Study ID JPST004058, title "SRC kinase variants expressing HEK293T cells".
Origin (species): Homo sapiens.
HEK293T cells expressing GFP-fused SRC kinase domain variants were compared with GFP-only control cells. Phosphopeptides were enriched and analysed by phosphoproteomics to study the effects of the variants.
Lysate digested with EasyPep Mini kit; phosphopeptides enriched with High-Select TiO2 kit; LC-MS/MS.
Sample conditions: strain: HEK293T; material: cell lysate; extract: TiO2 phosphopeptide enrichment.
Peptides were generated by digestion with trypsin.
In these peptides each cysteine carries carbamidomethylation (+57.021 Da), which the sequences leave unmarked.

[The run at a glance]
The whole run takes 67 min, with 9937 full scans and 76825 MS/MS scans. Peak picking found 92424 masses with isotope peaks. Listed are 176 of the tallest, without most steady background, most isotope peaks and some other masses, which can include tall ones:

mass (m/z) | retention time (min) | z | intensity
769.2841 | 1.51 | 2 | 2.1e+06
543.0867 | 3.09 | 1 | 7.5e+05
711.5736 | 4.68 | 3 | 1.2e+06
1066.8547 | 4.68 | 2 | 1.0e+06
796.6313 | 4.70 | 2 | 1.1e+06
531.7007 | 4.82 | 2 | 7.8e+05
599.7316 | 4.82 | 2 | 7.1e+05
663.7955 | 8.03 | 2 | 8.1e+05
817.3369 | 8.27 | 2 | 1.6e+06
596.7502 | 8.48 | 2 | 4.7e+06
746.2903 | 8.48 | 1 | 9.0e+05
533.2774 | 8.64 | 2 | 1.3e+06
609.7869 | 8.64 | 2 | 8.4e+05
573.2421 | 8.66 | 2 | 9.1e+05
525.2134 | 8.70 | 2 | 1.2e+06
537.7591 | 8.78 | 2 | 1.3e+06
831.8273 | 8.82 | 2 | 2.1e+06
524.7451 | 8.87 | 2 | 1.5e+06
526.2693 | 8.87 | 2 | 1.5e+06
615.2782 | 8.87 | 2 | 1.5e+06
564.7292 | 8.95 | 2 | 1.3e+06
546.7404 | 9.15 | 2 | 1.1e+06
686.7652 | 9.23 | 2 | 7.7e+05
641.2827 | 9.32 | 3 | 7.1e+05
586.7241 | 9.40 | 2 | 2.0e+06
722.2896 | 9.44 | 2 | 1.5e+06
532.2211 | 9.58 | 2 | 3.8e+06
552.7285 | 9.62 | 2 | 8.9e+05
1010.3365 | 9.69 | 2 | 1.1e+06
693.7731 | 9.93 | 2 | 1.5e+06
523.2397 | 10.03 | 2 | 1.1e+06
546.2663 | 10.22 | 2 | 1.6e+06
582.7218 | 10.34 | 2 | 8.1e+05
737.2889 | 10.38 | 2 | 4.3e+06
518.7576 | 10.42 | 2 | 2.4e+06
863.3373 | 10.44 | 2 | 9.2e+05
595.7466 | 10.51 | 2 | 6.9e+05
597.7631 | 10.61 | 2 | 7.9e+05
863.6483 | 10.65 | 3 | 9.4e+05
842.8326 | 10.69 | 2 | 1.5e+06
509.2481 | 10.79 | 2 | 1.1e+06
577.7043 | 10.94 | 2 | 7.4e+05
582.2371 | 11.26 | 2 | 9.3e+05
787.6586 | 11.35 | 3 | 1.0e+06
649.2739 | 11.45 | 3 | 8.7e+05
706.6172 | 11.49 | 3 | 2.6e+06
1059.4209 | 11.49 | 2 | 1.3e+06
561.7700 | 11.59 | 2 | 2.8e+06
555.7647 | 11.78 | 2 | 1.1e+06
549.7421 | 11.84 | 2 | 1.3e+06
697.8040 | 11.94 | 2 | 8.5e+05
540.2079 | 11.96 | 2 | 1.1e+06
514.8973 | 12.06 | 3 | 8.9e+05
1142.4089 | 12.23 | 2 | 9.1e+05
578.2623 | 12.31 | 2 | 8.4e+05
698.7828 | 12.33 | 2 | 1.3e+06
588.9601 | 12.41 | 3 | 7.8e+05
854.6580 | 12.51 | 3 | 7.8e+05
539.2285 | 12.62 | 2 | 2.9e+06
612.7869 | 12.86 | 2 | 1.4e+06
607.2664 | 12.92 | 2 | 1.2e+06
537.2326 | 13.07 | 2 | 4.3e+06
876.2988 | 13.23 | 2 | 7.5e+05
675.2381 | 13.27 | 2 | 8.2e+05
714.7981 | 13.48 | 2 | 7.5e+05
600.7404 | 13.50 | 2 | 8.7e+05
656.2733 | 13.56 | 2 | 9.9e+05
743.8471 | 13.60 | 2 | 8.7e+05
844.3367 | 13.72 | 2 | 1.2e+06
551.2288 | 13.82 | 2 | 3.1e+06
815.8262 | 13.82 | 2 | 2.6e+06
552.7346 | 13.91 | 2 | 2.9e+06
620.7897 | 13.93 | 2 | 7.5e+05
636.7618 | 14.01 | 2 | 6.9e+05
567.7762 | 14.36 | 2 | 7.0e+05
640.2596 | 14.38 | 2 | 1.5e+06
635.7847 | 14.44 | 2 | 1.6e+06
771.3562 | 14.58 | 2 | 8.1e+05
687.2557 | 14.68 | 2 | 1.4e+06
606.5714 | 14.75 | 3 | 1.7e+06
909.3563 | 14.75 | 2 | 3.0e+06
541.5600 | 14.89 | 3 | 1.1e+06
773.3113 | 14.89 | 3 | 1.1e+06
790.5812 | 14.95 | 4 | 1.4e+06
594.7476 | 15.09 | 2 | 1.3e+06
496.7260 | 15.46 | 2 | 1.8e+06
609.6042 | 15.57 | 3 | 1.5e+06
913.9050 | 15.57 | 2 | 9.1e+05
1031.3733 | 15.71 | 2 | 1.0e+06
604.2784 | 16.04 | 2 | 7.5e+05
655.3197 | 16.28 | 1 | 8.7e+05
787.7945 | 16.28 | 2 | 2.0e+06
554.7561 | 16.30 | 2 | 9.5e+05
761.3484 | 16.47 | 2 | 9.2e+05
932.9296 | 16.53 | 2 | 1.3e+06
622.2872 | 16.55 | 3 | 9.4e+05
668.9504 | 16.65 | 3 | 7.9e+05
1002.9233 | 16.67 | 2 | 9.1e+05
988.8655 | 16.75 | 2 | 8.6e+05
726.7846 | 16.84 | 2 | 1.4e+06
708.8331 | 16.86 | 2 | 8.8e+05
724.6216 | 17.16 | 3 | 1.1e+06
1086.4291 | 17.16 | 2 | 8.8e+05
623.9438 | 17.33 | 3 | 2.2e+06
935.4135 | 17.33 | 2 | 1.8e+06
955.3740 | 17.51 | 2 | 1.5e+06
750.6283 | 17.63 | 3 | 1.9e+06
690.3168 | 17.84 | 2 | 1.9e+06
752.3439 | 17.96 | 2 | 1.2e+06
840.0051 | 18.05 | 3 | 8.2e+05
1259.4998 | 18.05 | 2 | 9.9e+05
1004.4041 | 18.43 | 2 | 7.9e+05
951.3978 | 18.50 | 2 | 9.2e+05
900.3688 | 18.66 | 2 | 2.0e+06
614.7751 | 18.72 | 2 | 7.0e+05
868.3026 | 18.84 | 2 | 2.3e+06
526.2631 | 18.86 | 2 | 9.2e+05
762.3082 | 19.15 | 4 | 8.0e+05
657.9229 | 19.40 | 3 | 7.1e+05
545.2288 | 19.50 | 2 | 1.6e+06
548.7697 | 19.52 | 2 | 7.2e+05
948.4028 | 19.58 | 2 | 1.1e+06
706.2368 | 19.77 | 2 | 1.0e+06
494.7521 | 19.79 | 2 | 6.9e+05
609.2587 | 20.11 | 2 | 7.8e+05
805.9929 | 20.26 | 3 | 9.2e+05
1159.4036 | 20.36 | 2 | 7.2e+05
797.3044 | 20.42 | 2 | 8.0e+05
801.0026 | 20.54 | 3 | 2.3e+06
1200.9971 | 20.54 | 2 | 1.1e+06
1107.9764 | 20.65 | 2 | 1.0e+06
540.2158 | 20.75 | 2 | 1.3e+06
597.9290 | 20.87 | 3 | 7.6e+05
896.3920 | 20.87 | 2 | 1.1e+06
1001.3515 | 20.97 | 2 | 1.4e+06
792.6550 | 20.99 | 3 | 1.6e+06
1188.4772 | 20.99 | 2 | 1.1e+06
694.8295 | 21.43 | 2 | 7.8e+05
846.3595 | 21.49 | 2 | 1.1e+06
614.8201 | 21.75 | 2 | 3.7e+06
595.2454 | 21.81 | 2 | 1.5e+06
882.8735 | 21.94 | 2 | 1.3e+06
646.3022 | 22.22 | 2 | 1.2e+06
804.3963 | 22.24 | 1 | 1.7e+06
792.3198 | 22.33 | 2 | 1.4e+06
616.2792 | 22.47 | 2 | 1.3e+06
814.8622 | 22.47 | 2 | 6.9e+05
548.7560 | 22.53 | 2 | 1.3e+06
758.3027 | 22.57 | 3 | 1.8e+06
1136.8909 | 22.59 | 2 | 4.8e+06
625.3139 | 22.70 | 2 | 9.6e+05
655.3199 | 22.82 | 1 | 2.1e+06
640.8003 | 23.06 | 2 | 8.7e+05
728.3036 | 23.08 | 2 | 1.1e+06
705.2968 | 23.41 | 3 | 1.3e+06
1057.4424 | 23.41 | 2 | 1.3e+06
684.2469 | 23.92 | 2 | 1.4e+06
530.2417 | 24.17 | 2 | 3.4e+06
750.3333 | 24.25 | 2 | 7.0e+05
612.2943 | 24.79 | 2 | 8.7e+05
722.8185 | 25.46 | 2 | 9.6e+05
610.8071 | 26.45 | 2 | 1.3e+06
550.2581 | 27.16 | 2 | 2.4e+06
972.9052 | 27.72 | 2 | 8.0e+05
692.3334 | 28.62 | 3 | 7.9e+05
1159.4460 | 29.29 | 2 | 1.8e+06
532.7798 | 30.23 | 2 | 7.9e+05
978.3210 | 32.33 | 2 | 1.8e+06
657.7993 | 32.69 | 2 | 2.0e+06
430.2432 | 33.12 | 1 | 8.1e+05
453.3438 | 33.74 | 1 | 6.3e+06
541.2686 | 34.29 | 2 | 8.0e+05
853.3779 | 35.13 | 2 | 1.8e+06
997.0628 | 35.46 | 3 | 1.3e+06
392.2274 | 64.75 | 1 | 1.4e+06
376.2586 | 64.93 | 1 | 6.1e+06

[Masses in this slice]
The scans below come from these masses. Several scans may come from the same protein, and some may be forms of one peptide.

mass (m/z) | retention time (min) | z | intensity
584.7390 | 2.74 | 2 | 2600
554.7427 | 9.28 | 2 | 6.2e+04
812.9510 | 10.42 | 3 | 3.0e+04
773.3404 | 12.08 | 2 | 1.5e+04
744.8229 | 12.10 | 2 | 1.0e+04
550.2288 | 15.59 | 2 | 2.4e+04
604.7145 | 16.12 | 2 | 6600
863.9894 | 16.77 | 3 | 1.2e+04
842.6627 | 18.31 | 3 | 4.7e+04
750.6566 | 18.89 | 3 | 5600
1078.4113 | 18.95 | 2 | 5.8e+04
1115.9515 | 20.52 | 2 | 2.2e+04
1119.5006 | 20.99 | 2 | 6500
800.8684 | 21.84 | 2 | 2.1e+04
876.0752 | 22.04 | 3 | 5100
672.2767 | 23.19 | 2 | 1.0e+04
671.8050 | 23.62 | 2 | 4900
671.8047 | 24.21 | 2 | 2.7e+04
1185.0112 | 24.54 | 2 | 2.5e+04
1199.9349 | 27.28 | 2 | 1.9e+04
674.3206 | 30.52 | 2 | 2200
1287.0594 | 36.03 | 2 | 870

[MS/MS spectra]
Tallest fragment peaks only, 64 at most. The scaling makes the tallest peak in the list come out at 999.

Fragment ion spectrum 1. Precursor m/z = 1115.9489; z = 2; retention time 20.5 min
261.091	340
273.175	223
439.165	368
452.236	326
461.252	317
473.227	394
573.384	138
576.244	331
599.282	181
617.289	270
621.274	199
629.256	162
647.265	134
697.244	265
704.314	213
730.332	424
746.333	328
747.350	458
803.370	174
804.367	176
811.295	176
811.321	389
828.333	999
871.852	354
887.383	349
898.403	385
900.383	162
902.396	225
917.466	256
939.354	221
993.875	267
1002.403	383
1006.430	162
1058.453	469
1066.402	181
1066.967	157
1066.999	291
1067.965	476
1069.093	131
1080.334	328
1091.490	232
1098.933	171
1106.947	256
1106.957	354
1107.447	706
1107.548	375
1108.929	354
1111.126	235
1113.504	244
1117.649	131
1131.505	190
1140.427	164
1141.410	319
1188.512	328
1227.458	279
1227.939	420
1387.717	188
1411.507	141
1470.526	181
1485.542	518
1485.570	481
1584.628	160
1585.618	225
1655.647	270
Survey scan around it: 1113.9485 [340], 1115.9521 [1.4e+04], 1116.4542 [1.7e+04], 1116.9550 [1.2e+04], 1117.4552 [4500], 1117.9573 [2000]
Fragment ions: 439.165 [y3+] | 576.244 [b5+] | 599.282 [y5-H3PO4+] | 629.256 [b6-H2O+] | 647.265 [b6+] | 697.244 [y5+] | 746.333 [b7+] | 803.370 [b8+] | 804.367 [b8+ isotope] | 811.295 [y6+] | 828.333 [y16++] | 871.852 [y17++] | 887.383 [y18-H3PO4++] | 898.403 [y8-H3PO4+] | 900.383 [b9-NH3+] | 939.354 [y7+] | 1066.402 [y9-NH3+] | 1066.967 [prec-H3PO4++] | 1106.947 [prec-H2O++] | 1107.447 [prec-NH3++] | 1140.427 [y10+] | 1227.458 [y11+] | 1411.507 [y13-NH3+] | 1485.570 [y14+] | 1584.628 [y15+] | 1585.618 [y15+ isotope] | 1655.647 [y16+]
Interpretation: EVMESAVGNSSGSGQNEES[+79.9663]PR
Estimated probability: 99%

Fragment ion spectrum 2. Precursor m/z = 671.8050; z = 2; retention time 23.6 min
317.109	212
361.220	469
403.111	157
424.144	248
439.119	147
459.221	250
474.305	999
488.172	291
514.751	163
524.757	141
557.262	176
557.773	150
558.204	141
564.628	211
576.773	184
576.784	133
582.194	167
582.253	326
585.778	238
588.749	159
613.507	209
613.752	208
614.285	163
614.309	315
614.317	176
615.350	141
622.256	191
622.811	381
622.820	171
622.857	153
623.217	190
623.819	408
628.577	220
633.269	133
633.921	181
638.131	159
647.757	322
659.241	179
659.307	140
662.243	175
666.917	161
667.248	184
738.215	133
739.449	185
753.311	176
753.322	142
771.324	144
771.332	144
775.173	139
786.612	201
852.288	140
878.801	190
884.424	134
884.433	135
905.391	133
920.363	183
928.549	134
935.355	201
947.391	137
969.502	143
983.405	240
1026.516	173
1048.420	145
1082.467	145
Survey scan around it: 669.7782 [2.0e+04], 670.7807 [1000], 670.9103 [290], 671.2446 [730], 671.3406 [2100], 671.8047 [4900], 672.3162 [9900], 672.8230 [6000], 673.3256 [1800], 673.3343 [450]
Fragment ions: 317.109 [b4+] | 361.220 [y3+] | 474.305 [y4+] | 488.172 [b6+] | 557.262 [y10++] | 576.773 [y11-H2O++] | 585.778 [y11++] | 614.285 [y12++] | 622.811 [prec-H3PO4++] | 738.215 [b8-H2O+] | 771.324 [b9-H3PO4+] | 852.288 [b9-NH3+] | 884.424 [b10-H3PO4+] | 1026.516 [y9+]
Interpretation: DGGSGNS[+79.9663]TIIVSR
Estimated probability: 70%
Other contenders: DGGSGNST[+79.9663]IIVSR (prob. 25%)
Too few site-determining ions to place the modification firmly.

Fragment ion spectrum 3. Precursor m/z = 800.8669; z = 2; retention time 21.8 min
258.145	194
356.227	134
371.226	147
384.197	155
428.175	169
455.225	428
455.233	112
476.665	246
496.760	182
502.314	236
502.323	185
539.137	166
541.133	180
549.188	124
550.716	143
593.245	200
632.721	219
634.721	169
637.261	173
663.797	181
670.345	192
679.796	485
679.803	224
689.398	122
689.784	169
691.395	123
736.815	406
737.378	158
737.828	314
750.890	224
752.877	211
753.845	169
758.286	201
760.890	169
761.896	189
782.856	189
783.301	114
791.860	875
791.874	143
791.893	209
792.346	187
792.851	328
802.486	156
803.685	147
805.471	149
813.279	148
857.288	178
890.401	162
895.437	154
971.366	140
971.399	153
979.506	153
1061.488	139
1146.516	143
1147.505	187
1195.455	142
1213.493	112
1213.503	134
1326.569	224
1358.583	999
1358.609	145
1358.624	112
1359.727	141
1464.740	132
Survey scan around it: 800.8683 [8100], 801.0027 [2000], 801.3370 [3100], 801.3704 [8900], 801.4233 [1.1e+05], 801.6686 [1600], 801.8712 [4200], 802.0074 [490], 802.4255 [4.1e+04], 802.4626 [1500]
Fragment ions: 258.145 [y2-H2O+] | 371.226 [y3-H2O+] | 455.225 [b4+] | 502.323 [y4+] | 679.796 [y11++] | 736.815 [y12++] | 791.860 [prec-H2O++] | 792.346 [prec-NH3++] | 792.851 [prec-NH3++ isotope] | 979.506 [y8+] | 1146.516 [y9+] | 1195.455 [b10-NH3+] | 1358.583 [y11+]
Interpretation: KNPDS[+79.9663]QYGELIEK
Estimated probability: 60%
Other contenders: KNPDSQY[+79.9663]GELIEK (prob. 30%)
Too few site-determining ions to place the modification firmly.

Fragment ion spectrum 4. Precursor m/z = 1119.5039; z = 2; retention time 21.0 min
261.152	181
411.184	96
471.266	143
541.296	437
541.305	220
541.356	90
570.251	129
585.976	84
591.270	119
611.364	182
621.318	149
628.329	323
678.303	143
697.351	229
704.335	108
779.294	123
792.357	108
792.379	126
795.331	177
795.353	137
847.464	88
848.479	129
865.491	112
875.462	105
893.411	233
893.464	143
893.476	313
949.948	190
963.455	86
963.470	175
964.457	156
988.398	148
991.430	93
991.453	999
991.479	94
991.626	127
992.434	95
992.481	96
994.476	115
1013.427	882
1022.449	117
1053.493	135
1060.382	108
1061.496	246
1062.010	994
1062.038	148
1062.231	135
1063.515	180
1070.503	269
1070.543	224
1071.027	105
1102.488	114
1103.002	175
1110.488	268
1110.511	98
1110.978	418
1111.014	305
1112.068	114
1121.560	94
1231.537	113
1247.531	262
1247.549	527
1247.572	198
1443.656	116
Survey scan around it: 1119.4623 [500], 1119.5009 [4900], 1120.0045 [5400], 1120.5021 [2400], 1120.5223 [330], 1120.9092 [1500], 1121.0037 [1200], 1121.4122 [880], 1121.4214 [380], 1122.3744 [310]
Fragment ions: 261.152 [y2+] | 541.296 [b5+] | 570.251 [PQETN internal] | 591.270 [y5+] | 628.329 [b6+] | 678.303 [y6+] | 697.351 [b7-H3PO4+] | 792.357 [y7+] | 795.331 [b7+] | 893.411 [y8+] | 893.476 [b9-H3PO4+] | 963.455 [a9+] | 991.453 [b9+] | 1013.427 [y18++] | 1022.449 [y9+] | 1070.503 [prec-H3PO4++] | 1110.488 [prec-H2O++] | 1110.978 [prec-NH3++] | 1247.549 [y11+] | 1443.656 [y13+]
Interpretation: VLQEASS[+79.9663]PVPQETNSNTDNK
Estimated probability: 95%

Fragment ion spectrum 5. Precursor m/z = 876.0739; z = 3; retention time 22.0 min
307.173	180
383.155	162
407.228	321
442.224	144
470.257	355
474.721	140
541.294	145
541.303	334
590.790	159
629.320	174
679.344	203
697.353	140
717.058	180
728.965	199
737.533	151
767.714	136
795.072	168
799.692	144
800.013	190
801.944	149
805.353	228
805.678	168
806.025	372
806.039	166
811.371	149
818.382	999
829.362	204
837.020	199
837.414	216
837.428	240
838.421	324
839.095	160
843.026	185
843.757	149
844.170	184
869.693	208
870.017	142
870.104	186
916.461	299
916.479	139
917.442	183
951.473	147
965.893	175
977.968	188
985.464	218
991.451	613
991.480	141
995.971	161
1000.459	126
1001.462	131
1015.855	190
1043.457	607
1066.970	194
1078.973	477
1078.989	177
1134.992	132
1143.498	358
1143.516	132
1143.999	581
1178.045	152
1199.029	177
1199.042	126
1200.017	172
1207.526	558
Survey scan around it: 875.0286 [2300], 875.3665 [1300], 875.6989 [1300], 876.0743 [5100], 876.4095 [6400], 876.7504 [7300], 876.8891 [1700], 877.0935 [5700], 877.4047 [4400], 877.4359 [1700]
Against scan 4, this peptide measures about 388.21 Da heavier. Shared peaks include that scan's b5+ and b9+. Moved by the same mass, divided by the ion's charge: scan 4's y18++ to 1207.526 (y21++ here).
Fragment ions: 407.228 [y3+] | 470.257 [b4+] | 541.294 [b5+] | 590.790 [y10++] | 697.353 [b7-H3PO4+] | 805.353 [y21+++] | 818.382 [y14++] | 991.451 [b9+] | 1043.457 [y18++] | 1078.973 [y19++] | 1134.992 [y20-NH3++] | 1143.498 [y20++] | 1143.999 [y20++ isotope] | 1199.029 [y21-NH3++] | 1207.526 [y21++]
Interpretation: VLQEASS[+79.9663]PVPQETNSNTDNKPYK
Estimated probability: 80%
Other contenders: VLQEAS[+79.9663]SPVPQETNSNTDNKPYK (prob. 5%)
Too few site-determining ions to place the modification firmly.

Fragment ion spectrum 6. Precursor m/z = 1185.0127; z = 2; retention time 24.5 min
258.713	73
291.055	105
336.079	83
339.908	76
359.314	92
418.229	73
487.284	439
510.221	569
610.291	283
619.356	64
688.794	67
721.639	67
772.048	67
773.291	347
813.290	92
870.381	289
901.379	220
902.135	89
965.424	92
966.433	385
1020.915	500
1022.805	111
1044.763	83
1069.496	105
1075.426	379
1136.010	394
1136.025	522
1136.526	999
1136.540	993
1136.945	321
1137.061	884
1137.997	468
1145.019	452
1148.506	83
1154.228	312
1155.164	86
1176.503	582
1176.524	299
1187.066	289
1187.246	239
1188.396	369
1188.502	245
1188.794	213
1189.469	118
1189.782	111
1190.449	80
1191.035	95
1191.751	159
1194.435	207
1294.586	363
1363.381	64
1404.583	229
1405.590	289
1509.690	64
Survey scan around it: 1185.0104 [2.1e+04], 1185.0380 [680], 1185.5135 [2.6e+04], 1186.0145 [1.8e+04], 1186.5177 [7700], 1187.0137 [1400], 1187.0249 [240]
Fragment ions: 773.291 [b6+] | 965.424 [y9+] | 1075.426 [b9+] | 1136.025 [prec-H3PO4++] | 1136.526 [prec-H3PO4++ isotope] | 1176.503 [prec-NH3++] | 1190.449 [b10+] | 1294.586 [y12+] | 1404.583 [b12+] | 1405.590 [b12+ isotope]
Interpretation: DNEEREQSSDLTPSGDVS[+79.9663]PVK
Estimated probability: 20%
Other contenders: DNEEREQSSDLTPS[+79.9663]GDVSPVK (prob. 10%)
Too few site-determining ions to place the modification firmly.

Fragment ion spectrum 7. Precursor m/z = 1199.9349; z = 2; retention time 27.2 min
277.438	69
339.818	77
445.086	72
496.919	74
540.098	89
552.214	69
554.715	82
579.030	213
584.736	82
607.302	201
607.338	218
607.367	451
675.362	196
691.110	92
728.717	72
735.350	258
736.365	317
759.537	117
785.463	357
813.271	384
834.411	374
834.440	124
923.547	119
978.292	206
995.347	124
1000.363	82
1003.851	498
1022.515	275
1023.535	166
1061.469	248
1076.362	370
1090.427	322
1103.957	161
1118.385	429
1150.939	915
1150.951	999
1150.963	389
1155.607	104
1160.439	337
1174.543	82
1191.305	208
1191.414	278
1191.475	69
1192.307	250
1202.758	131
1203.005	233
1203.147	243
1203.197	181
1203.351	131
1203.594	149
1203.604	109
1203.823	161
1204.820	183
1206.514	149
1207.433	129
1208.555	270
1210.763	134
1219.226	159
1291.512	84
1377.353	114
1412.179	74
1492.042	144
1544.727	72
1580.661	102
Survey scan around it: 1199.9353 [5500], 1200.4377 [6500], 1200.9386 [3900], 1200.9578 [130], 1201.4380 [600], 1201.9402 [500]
Fragment ions: 607.302 [y5+] | 735.350 [y6+] | 834.411 [y7+] | 978.292 [b9-H3PO4+] | 995.347 [y17-NH3++] | 1003.851 [y17++] | 1022.515 [y9+] | 1076.362 [b19++] | 1118.385 [y20++] | 1150.951 [prec-H3PO4++] | 1191.305 [b10+] | 1191.414 [prec-NH3++] | 1192.307 [b10+ isotope] | 1208.555 [y11+] | 1377.353 [b12+]
Interpretation: YGGDS[+79.9663]DHPS[+79.9663]DGETSVQPMMTK
Estimated probability: 80%

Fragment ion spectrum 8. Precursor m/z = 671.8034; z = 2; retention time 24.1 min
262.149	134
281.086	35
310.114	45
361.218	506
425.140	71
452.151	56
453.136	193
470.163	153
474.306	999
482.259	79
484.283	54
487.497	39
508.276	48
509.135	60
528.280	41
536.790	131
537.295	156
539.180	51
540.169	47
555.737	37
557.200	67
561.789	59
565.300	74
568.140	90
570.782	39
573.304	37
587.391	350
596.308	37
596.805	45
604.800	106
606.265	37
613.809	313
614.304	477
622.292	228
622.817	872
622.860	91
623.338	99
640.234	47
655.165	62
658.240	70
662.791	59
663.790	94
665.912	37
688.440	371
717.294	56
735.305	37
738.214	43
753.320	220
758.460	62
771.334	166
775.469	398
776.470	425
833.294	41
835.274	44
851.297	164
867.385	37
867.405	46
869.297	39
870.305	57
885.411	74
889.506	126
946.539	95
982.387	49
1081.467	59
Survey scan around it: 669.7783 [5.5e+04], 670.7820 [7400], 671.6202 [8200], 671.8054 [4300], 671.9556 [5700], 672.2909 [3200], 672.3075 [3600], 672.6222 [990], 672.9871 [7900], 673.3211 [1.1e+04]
Fragment ions: 262.149 [y2+] | 361.218 [y3+] | 470.163 [b6-H3PO4+] | 474.306 [y4+] | 508.276 [y10-H3PO4++] | 536.790 [y11-H3PO4++] | 537.295 [y11-H3PO4++ isotope] | 557.200 [b7-H3PO4+] | 565.300 [y12-H3PO4++] | 568.140 [b6+] | 587.391 [y5+] | 622.817 [prec-H3PO4++] | 655.165 [b7+] | 658.240 [b8-H3PO4+] | 662.791 [prec-H2O++] | 688.440 [y6+] | 738.214 [b8-H2O+] | 771.334 [b9-H3PO4+] | 775.469 [y7+] | 851.297 [b9-H2O+] | 869.297 [b9+] | 889.506 [y8+] | 946.539 [y9+] | 982.387 [b10+] | 1081.467 [b11+]
Interpretation: DGGS[+79.9663]GNSTIIVSR
Estimated probability: 99%

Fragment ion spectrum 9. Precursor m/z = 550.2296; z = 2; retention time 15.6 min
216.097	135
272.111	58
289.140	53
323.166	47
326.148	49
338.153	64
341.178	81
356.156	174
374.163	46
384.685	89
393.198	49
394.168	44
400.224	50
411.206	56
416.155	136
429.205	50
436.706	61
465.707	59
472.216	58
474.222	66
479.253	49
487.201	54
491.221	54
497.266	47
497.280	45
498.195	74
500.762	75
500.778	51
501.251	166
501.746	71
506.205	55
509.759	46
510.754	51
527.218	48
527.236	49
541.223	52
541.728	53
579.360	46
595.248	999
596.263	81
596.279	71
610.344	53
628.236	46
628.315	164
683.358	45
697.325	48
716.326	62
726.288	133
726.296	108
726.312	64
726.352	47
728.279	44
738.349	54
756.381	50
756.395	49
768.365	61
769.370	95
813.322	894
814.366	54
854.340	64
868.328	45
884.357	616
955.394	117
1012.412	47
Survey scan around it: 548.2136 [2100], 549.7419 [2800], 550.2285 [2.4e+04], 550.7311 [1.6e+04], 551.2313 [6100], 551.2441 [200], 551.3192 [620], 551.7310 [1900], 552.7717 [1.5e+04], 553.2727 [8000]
Fragment ions: 216.097 [b3+] | 356.156 [b5-H2O+] | 374.163 [b5+] | 487.201 [b6-H2O+] | 497.266 [y5-H3PO4+] | 498.195 [y4+] | 541.223 [prec-H2O++] | 541.728 [prec-H2O++ isotope] | 595.248 [y5+] | 628.315 [y6-H3PO4+] | 726.288 [y6+] | 813.322 [y7+] | 884.357 [y8+] | 955.394 [y9+] | 1012.412 [y10+]
Interpretation: SGAASMPSS[+79.9663]PK
Estimated probability: 75%
Other contenders: SGAASMPS[+79.9663]SPK (prob. 20%)
Too few site-determining ions to place the modification firmly.

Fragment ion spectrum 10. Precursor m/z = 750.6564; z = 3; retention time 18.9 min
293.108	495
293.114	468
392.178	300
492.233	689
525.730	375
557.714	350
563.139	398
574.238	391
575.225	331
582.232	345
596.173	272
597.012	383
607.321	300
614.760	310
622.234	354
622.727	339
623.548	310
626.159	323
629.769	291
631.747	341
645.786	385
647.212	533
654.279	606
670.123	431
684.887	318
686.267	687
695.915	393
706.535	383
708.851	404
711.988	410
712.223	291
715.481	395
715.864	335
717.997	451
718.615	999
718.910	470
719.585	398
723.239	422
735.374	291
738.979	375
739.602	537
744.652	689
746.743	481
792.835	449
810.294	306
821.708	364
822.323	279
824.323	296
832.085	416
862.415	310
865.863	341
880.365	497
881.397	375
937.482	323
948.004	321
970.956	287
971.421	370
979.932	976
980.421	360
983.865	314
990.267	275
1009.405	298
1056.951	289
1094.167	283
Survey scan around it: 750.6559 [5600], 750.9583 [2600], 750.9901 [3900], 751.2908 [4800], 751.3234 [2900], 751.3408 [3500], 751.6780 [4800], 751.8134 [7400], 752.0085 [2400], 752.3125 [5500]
Fragment ions: 293.114 [b2+] | 392.178 [b3+] | 492.233 [y4+] | 622.234 [b10-NH3++] | 645.786 [b11-H3PO4++] | 686.267 [b11-NH3++] | 717.997 [prec-H3PO4+++] | 744.652 [prec-H2O+++] | 822.323 [y13++] | 862.415 [y7+]
Interpretation: YEVSKS[+79.9663]ENENQEQIEESK
Estimated probability: 65%
Other contenders: YEVS[+79.9663]KSENENQEQIEESK (prob. 25%)
Too few site-determining ions to place the modification firmly.

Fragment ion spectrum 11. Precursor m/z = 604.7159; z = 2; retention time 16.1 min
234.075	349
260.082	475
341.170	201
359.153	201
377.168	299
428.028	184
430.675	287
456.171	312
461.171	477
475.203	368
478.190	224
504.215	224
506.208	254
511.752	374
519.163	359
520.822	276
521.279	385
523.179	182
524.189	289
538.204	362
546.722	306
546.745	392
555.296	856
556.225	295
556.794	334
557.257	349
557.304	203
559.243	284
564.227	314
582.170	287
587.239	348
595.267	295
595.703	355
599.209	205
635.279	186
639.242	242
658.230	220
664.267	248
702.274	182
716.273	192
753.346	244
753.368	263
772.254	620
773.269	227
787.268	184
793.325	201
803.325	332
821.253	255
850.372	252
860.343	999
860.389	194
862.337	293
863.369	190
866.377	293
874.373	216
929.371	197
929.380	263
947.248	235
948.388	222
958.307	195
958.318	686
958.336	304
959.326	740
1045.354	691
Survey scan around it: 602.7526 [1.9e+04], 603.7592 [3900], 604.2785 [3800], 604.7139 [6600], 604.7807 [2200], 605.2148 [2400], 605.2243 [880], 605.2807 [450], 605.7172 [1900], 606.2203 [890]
Fragment ions: 359.153 [y3-H2O+] | 377.168 [y3+] | 430.675 [y8-H3PO4++] | 523.179 [y9++] | 595.703 [prec-H2O++] | 772.254 [y6+] | 803.325 [y7-H3PO4+] | 860.343 [y8-H3PO4+] | 958.318 [y8+] | 959.326 [y8+ isotope] | 1045.354 [y9+]
Interpretation: YSGES[+79.9663]PMDDK
Estimated probability: 99%

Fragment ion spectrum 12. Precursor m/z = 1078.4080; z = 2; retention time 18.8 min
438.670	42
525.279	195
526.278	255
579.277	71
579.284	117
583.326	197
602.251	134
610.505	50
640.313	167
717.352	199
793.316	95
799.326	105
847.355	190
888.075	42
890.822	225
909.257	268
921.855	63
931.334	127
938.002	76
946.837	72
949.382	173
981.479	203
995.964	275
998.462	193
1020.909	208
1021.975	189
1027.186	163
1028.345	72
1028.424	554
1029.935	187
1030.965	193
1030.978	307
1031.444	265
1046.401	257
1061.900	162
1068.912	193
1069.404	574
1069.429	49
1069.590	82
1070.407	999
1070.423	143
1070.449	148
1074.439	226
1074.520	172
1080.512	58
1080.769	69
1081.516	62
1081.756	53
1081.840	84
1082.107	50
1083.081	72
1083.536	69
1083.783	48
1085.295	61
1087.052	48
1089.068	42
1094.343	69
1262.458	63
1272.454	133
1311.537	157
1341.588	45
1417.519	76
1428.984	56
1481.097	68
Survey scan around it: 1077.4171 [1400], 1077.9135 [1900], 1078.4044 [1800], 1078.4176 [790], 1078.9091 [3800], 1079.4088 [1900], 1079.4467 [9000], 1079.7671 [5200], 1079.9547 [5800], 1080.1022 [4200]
Fragment ions: 525.279 [y5+] | 640.313 [y6+] | 847.355 [b7+] | 890.822 [y15-H2O++] | 1028.345 [b8+] | 1069.404 [prec-H2O++] | 1272.454 [b10+]
Interpretation: ELDQDM[+15.9949]VT[+79.9663]EDEDDPGSHK
Estimated probability: 90%

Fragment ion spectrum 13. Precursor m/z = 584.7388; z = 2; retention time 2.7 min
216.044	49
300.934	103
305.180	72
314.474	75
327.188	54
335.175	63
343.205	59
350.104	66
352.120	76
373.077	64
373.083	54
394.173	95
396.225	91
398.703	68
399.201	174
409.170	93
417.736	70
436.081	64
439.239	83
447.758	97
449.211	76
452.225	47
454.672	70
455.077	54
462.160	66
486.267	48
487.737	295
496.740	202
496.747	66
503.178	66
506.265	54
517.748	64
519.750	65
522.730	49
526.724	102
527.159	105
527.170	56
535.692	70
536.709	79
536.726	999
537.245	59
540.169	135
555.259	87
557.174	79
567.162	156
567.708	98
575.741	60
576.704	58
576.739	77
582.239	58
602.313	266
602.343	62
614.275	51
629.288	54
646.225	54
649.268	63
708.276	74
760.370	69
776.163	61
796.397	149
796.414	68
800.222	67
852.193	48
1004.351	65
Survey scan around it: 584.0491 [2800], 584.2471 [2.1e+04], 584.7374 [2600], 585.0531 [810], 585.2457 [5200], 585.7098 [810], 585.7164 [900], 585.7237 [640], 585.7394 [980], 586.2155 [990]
Fragment ions: 216.044 [a1+] | 305.180 [y3+] | 373.077 [b2+] | 398.703 [y8++] | 567.162 [b4+] | 575.741 [prec-H2O++] | 602.313 [y6+] | 796.397 [y8+] | 1004.351 [b9-H2O+]
Interpretation: Y[+79.9663]EGHPAEGTK
Estimated probability: 90%

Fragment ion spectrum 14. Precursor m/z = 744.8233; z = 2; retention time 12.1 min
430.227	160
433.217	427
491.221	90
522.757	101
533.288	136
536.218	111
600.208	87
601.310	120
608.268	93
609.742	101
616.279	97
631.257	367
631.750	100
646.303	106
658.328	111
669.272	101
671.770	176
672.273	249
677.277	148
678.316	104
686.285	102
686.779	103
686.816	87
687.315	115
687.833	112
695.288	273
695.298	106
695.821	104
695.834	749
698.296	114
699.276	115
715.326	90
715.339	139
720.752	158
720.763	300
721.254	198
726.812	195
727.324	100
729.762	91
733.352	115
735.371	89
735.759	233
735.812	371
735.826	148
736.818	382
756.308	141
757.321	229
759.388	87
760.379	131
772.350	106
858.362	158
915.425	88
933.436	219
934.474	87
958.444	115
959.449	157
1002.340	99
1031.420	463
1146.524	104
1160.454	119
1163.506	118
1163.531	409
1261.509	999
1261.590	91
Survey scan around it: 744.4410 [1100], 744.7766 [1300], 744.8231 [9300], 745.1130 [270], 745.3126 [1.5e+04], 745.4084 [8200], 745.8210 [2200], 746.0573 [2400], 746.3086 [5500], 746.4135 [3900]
Fragment ions: 433.217 [y4+] | 601.310 [y6-H3PO4+] | 631.257 [y12++] | 646.303 [y13-H3PO4++] | 658.328 [y7-H3PO4+] | 686.285 [y13-H2O++] | 686.779 [y13-NH3++] | 695.288 [y13++] | 695.834 [prec-H3PO4++] | 699.276 [y6+] | 715.326 [b7-H2O+] | 735.812 [prec-H2O++] | 756.308 [y7+] | 772.350 [b8-H2O+] | 933.436 [y10-H3PO4+] | 958.444 [b10-H3PO4+] | 1031.420 [y10+] | 1160.454 [y11+] | 1163.531 [y12-H3PO4+] | 1261.509 [y12+]
Interpretation: VQTESSTGS[+79.9663]VGSNR
Estimated probability: 95%

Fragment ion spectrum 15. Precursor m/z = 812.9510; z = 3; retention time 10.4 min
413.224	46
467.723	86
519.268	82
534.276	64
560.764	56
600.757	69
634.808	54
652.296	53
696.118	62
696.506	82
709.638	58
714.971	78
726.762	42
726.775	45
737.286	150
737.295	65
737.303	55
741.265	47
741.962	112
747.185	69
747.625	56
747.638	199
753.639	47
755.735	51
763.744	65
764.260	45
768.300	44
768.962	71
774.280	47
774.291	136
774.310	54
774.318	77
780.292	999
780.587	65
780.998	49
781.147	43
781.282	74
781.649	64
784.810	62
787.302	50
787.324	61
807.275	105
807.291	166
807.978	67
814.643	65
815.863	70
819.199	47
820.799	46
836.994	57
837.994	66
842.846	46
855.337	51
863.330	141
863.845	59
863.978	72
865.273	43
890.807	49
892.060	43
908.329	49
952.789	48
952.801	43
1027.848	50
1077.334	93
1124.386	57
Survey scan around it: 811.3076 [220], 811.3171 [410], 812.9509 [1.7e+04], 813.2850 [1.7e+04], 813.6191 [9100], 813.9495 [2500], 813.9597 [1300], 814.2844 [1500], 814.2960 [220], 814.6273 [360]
Fragment ions: 780.292 [prec-H3PO4+++] | 787.302 [y14++] | 807.275 [prec-NH3+++] | 952.789 [b16++] | 1027.848 [y19-H3PO4++]
Interpretation: RQSS[+79.9663]S[+79.9663]SAGDS[+79.9663]DGEREDSAAER
Estimated probability: 10%
Other contenders: RQSSS[+79.9663]S[+79.9663]AGDS[+79.9663]DGEREDSAAER (prob. 5%); RQS[+79.9663]SS[+79.9663]SAGDS[+79.9663]DGEREDSAAER (prob. 5%); RQS[+79.9663]S[+79.9663]SSAGDS[+79.9663]DGEREDSAAER (prob. 5%)
Too few site-determining ions to place the modification firmly.

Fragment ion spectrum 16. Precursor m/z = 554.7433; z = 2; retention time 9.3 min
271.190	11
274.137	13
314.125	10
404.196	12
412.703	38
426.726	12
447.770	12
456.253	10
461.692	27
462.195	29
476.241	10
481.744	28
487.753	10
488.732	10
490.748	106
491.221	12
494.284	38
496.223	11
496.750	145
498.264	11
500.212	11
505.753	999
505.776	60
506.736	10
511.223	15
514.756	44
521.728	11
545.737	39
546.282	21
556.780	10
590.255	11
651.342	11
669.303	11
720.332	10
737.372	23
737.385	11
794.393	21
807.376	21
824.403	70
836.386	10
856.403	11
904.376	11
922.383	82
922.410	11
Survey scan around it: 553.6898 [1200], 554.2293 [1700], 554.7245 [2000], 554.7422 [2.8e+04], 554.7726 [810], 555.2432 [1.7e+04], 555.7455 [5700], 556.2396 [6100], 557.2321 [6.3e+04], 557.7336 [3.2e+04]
Fragment ions: 274.137 [b3+] | 412.703 [y7-H3PO4++] | 461.692 [y7++] | 462.195 [y7++ isotope] | 494.284 [y3+] | 505.753 [prec-H3PO4++] | 511.223 [y8++] | 545.737 [prec-H2O++] | 737.372 [y6-H3PO4+] | 824.403 [y7-H3PO4+] | 836.386 [b8-H3PO4+] | 904.376 [y7-H2O+] | 922.383 [y7+]
Interpretation: SVSSSS[+79.9663]YRR
Estimated probability: 45%
Other contenders: SVSSS[+79.9663]SYRR (prob. 35%); SVSS[+79.9663]SSYRR (prob. 15%)
Too few site-determining ions to place the modification firmly.

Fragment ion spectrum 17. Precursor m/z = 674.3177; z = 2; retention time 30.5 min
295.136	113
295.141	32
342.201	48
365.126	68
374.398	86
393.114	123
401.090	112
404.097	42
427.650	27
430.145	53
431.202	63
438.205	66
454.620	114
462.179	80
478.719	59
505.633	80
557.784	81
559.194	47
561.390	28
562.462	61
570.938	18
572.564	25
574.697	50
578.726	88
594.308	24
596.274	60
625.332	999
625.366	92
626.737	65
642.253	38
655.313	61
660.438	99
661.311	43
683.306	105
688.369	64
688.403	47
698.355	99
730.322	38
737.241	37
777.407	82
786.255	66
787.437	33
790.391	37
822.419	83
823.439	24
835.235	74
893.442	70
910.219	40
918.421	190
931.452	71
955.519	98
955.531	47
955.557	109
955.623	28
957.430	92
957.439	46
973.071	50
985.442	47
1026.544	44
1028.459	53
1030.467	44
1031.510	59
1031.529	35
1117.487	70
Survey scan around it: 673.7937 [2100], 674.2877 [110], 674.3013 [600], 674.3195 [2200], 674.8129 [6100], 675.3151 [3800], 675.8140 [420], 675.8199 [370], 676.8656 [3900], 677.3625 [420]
Fragment ions: 295.141 [b4-H3PO4+] | 393.114 [b4+] | 625.332 [prec-H3PO4++] | 642.253 [b7-H2O+] | 688.369 [y6+] | 787.437 [y7+] | 955.519 [y9+] | 1026.544 [y10+]
Interpretation: GS[+79.9663]PAPAVLAEEAR
Estimated probability: 90%

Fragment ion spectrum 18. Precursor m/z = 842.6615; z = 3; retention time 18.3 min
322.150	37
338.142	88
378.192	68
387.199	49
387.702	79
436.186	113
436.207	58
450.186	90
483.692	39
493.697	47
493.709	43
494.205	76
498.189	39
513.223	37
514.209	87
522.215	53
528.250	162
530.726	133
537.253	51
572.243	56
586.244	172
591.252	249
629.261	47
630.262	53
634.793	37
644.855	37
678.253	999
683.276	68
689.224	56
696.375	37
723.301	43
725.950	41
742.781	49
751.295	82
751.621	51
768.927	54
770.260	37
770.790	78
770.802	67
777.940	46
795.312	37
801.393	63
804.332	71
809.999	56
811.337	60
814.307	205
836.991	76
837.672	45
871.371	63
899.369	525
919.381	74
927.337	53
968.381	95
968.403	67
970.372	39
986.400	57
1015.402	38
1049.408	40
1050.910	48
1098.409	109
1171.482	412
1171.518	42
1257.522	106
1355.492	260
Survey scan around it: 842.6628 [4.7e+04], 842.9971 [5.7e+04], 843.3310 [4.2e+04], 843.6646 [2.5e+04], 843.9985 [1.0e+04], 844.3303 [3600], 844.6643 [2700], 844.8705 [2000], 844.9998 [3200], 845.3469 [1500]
Fragment ions: 338.142 [b3+] | 450.186 [b8++] | 493.697 [b9++] | 498.189 [y4+] | 522.215 [b10++] | 537.253 [b11-H3PO4++] | 586.244 [b11++] | 591.252 [b6-H3PO4+] | 629.261 [y12-H3PO4++] | 678.253 [y12++] | 683.276 [y6+] | 689.224 [b6+] | 770.790 [y14++] | 801.393 [b8-H3PO4+] | 809.999 [prec-H3PO4+++] | 811.337 [y7+] | 814.307 [y15++] | 836.991 [prec-NH3+++] | 871.371 [a8+] | 899.369 [b8+] | 919.381 [y17++] | 968.381 [b9-H2O+] | 970.372 [b18-H2O++] | 986.400 [b9+] | 1049.408 [b20-H3PO4++] | 1098.409 [y10+] | 1171.482 [b11+] | 1257.522 [y12-H3PO4+] | 1355.492 [y12+]
Interpretation: HEAPSS[+79.9663]PISGQPCGDDQNAS[+79.9663]PSK
Estimated probability: 60%
Other contenders: HEAPS[+79.9663]SPISGQPCGDDQNAS[+79.9663]PSK (prob. 20%); HEAPSS[+79.9663]PISGQPCGDDQNASPS[+79.9663]K (prob. 10%)
Too few site-determining ions to place the modification firmly.

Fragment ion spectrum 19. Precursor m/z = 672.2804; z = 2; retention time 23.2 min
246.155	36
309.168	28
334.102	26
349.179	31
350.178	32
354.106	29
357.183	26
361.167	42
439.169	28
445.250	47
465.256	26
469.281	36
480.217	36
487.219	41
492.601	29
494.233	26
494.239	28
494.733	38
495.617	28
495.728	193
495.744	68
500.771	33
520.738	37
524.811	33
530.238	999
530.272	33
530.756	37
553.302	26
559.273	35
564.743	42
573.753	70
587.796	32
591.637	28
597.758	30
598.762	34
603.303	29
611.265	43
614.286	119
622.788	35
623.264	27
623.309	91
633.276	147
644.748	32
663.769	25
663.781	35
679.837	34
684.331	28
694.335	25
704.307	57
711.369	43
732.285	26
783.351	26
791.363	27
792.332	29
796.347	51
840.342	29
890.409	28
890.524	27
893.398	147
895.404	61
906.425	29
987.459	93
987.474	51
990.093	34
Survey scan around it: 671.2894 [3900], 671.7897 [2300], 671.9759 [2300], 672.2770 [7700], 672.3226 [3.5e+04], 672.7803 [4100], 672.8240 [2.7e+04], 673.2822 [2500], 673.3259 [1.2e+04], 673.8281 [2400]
Fragment ions: 349.179 [y3+] | 354.106 [b3+] | 480.217 [y4+] | 487.219 [y9-NH3++] | 495.728 [y9++] | 530.238 [y10-H3PO4++] | 573.753 [y11-H3PO4++] | 611.265 [y5+] | 663.769 [prec-NH3++] | 796.347 [y7+] | 893.398 [y8+]
Interpretation: VSS[+79.9663]PPNAMMSSR
Estimated probability: 95%
Other contenders: VS[+79.9663]SPPNAMMSSR (prob. 5%)
Too few site-determining ions to place the modification firmly.

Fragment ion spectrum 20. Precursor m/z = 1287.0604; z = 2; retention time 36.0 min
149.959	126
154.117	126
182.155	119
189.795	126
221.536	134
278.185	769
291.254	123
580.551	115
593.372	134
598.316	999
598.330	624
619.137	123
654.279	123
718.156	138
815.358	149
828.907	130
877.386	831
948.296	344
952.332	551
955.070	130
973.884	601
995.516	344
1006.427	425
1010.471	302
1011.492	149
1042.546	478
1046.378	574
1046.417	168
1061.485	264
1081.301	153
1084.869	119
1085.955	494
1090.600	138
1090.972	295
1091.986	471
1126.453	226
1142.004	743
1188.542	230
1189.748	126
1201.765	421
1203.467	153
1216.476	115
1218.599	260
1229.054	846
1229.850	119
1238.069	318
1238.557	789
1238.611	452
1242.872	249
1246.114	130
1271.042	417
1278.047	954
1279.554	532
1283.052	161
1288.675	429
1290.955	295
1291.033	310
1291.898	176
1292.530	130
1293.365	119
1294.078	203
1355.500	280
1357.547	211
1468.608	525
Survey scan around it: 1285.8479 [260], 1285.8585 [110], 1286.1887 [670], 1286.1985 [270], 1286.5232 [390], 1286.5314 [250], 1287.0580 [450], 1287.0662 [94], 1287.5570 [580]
Fragment ions: 598.316 [y5+] | 877.386 [b8+] | 1006.427 [b9+] | 1188.542 [y11+] | 1218.599 [b11+] | 1238.069 [prec-H3PO4++] | 1278.047 [prec-H2O++] | 1468.608 [y13+]
Interpretation: YETPSDAIEVIS[+79.9663]PASS[+79.9663]PAPPQEK
Estimated probability: 65%
Other contenders: YETPSDAIEVIS[+79.9663]PAS[+79.9663]SPAPPQEK (prob. 15%); YETPSDAIEVISPAS[+79.9663]S[+79.9663]PAPPQEK (prob. 5%)
Too few site-determining ions to place the modification firmly.

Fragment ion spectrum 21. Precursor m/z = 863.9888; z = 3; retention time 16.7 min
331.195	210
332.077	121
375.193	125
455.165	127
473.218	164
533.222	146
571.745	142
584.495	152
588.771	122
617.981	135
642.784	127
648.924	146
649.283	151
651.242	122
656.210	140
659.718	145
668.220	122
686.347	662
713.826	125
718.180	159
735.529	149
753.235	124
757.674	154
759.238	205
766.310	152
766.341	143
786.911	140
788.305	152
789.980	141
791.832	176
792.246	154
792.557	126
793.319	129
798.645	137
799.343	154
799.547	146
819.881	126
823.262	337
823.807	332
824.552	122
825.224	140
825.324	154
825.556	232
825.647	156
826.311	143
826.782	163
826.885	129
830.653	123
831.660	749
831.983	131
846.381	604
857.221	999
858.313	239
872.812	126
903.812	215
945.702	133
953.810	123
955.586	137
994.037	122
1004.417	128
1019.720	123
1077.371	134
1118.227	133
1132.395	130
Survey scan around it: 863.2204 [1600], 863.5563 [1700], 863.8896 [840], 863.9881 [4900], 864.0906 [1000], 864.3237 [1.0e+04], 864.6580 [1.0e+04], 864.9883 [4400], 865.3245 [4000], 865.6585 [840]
Fragment ions: 331.195 [y3+] | 473.218 [y9++] | 686.347 [y7+] | 823.262 [b14++] | 823.807 [b15-H3PO4++] | 846.381 [y8+] | 858.313 [prec-NH3+++] | 903.812 [b16-H3PO4++]
Interpretation: HT[+79.9663]PNTS[+79.9663]DNEGSDTEVCGPNSPSK
Estimated probability: 10%
Other contenders: HT[+79.9663]PNTSDNEGS[+79.9663]DTEVCGPNSPSK (prob. 5%); HTPNTS[+79.9663]DNEGS[+79.9663]DTEVCGPNSPSK (prob. 5%); HT[+79.9663]PNTSDNEGSDT[+79.9663]EVCGPNSPSK (prob. 5%)
Too few site-determining ions to place the modification firmly.

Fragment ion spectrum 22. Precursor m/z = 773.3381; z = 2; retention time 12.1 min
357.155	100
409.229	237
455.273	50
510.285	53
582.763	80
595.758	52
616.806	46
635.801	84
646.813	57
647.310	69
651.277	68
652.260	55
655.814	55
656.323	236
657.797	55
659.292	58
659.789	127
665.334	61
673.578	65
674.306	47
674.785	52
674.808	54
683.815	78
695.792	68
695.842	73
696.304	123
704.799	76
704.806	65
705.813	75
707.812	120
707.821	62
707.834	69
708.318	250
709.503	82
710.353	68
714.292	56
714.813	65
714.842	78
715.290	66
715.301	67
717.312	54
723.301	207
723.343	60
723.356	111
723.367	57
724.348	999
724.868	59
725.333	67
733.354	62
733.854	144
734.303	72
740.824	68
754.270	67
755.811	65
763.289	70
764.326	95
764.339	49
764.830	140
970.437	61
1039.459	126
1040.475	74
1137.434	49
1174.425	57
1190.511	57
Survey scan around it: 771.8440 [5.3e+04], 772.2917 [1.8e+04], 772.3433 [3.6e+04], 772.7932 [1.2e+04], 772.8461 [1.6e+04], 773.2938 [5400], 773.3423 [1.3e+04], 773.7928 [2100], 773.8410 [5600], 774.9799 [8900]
Fragment ions: 357.155 [b3+] | 409.229 [y3+] | 646.813 [b12-H3PO4++] | 647.310 [b12-H3PO4++ isotope] | 659.292 [y11++] | 695.792 [b12++] | 707.812 [y12++] | 724.348 [prec-H3PO4++] | 764.326 [prec-H2O++] | 764.830 [prec-H2O++ isotope] | 970.437 [b9+] | 1039.459 [b10-H3PO4+] | 1137.434 [b10+]
Interpretation: MPQPSSGRES[+79.9663]PRH
Estimated probability: 98%

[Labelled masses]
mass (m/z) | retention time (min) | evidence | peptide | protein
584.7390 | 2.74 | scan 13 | Y[+79.9663]EGHPAEGTK | YLPM1
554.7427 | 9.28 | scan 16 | SVSSSS[+79.9663]YRR (site uncertain) | VIM
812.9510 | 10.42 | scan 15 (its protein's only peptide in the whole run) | RQSS[+79.9663]S[+79.9663]SAGDS[+79.9663]DGEREDSAAER (only a guess) | NAA38, if the peptide is right (rests on one peptide)
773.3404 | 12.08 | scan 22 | MPQPSSGRES[+79.9663]PRH | NDUFV3 (or a close relative)
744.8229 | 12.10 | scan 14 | VQTESSTGS[+79.9663]VGSNR | PELO
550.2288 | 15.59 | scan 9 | SGAASMPSS[+79.9663]PK (site uncertain) | PHLDB2
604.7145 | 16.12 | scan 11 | YSGES[+79.9663]PMDDK | ZFHX4
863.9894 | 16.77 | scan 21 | HT[+79.9663]PNTS[+79.9663]DNEGSDTEVCGPNSPSK (only a guess) | PDZD8, if the peptide is right
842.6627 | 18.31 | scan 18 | HEAPSS[+79.9663]PISGQPCGDDQNAS[+79.9663]PSK (site uncertain) | NCOR1
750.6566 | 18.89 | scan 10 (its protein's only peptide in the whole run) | YEVSKS[+79.9663]ENENQEQIEESK (site uncertain) | TMX3 (rests on one peptide)
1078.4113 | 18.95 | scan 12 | ELDQDM[+15.9949]VT[+79.9663]EDEDDPGSHK | BAZ1A
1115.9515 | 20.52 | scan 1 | EVMESAVGNSSGSGQNEES[+79.9663]PR | FBXO28
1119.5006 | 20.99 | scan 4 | VLQEASS[+79.9663]PVPQETNSNTDNK | ZFHX4
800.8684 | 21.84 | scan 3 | KNPDS[+79.9663]QYGELIEK (site uncertain) | CMPK1
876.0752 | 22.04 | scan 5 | VLQEASS[+79.9663]PVPQETNSNTDNKPYK (site uncertain) | ZFHX4
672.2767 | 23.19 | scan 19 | VSS[+79.9663]PPNAMMSSR (site uncertain) | NCOA3
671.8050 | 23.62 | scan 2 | DGGSGNS[+79.9663]TIIVSR (site uncertain) | HUWE1
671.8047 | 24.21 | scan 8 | DGGS[+79.9663]GNSTIIVSR | HUWE1
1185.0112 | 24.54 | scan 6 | DNEEREQSSDLTPSGDVS[+79.9663]PVK (only a guess) | DGCR8, if the peptide is right
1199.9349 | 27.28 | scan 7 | YGGDS[+79.9663]DHPS[+79.9663]DGETSVQPMMTK (uncertain) | DGCR8, if the peptide is right
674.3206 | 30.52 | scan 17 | GS[+79.9663]PAPAVLAEEAR | NDUFV3
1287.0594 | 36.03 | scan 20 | YETPSDAIEVIS[+79.9663]PASS[+79.9663]PAPPQEK (site uncertain) | NCOR1

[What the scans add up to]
- Scans 4, 5 and 11: 3 peptides of Zinc finger homeobox protein 4 (ZFHX4, Q86UP3). These scans cover residues 1275-1284 and 1527-1549 of its 3567 residues.
- Scans 17 and 22: 2 peptides of Isoform 2 of NADH dehydrogenase [ubiquinone] flavoprotein 3, mitochondrial (NDUFV3, P56181-2). These scans cover residues 305-317 and 461-473 of its 473 residues. 1 of the peptides could also come from a close relative.
- Scans 18 and 20: 2 peptides of Nuclear receptor corepressor 1 (NCOR1, O75376). These scans cover residues 153-175 and 1966-1988 of its 2440 residues.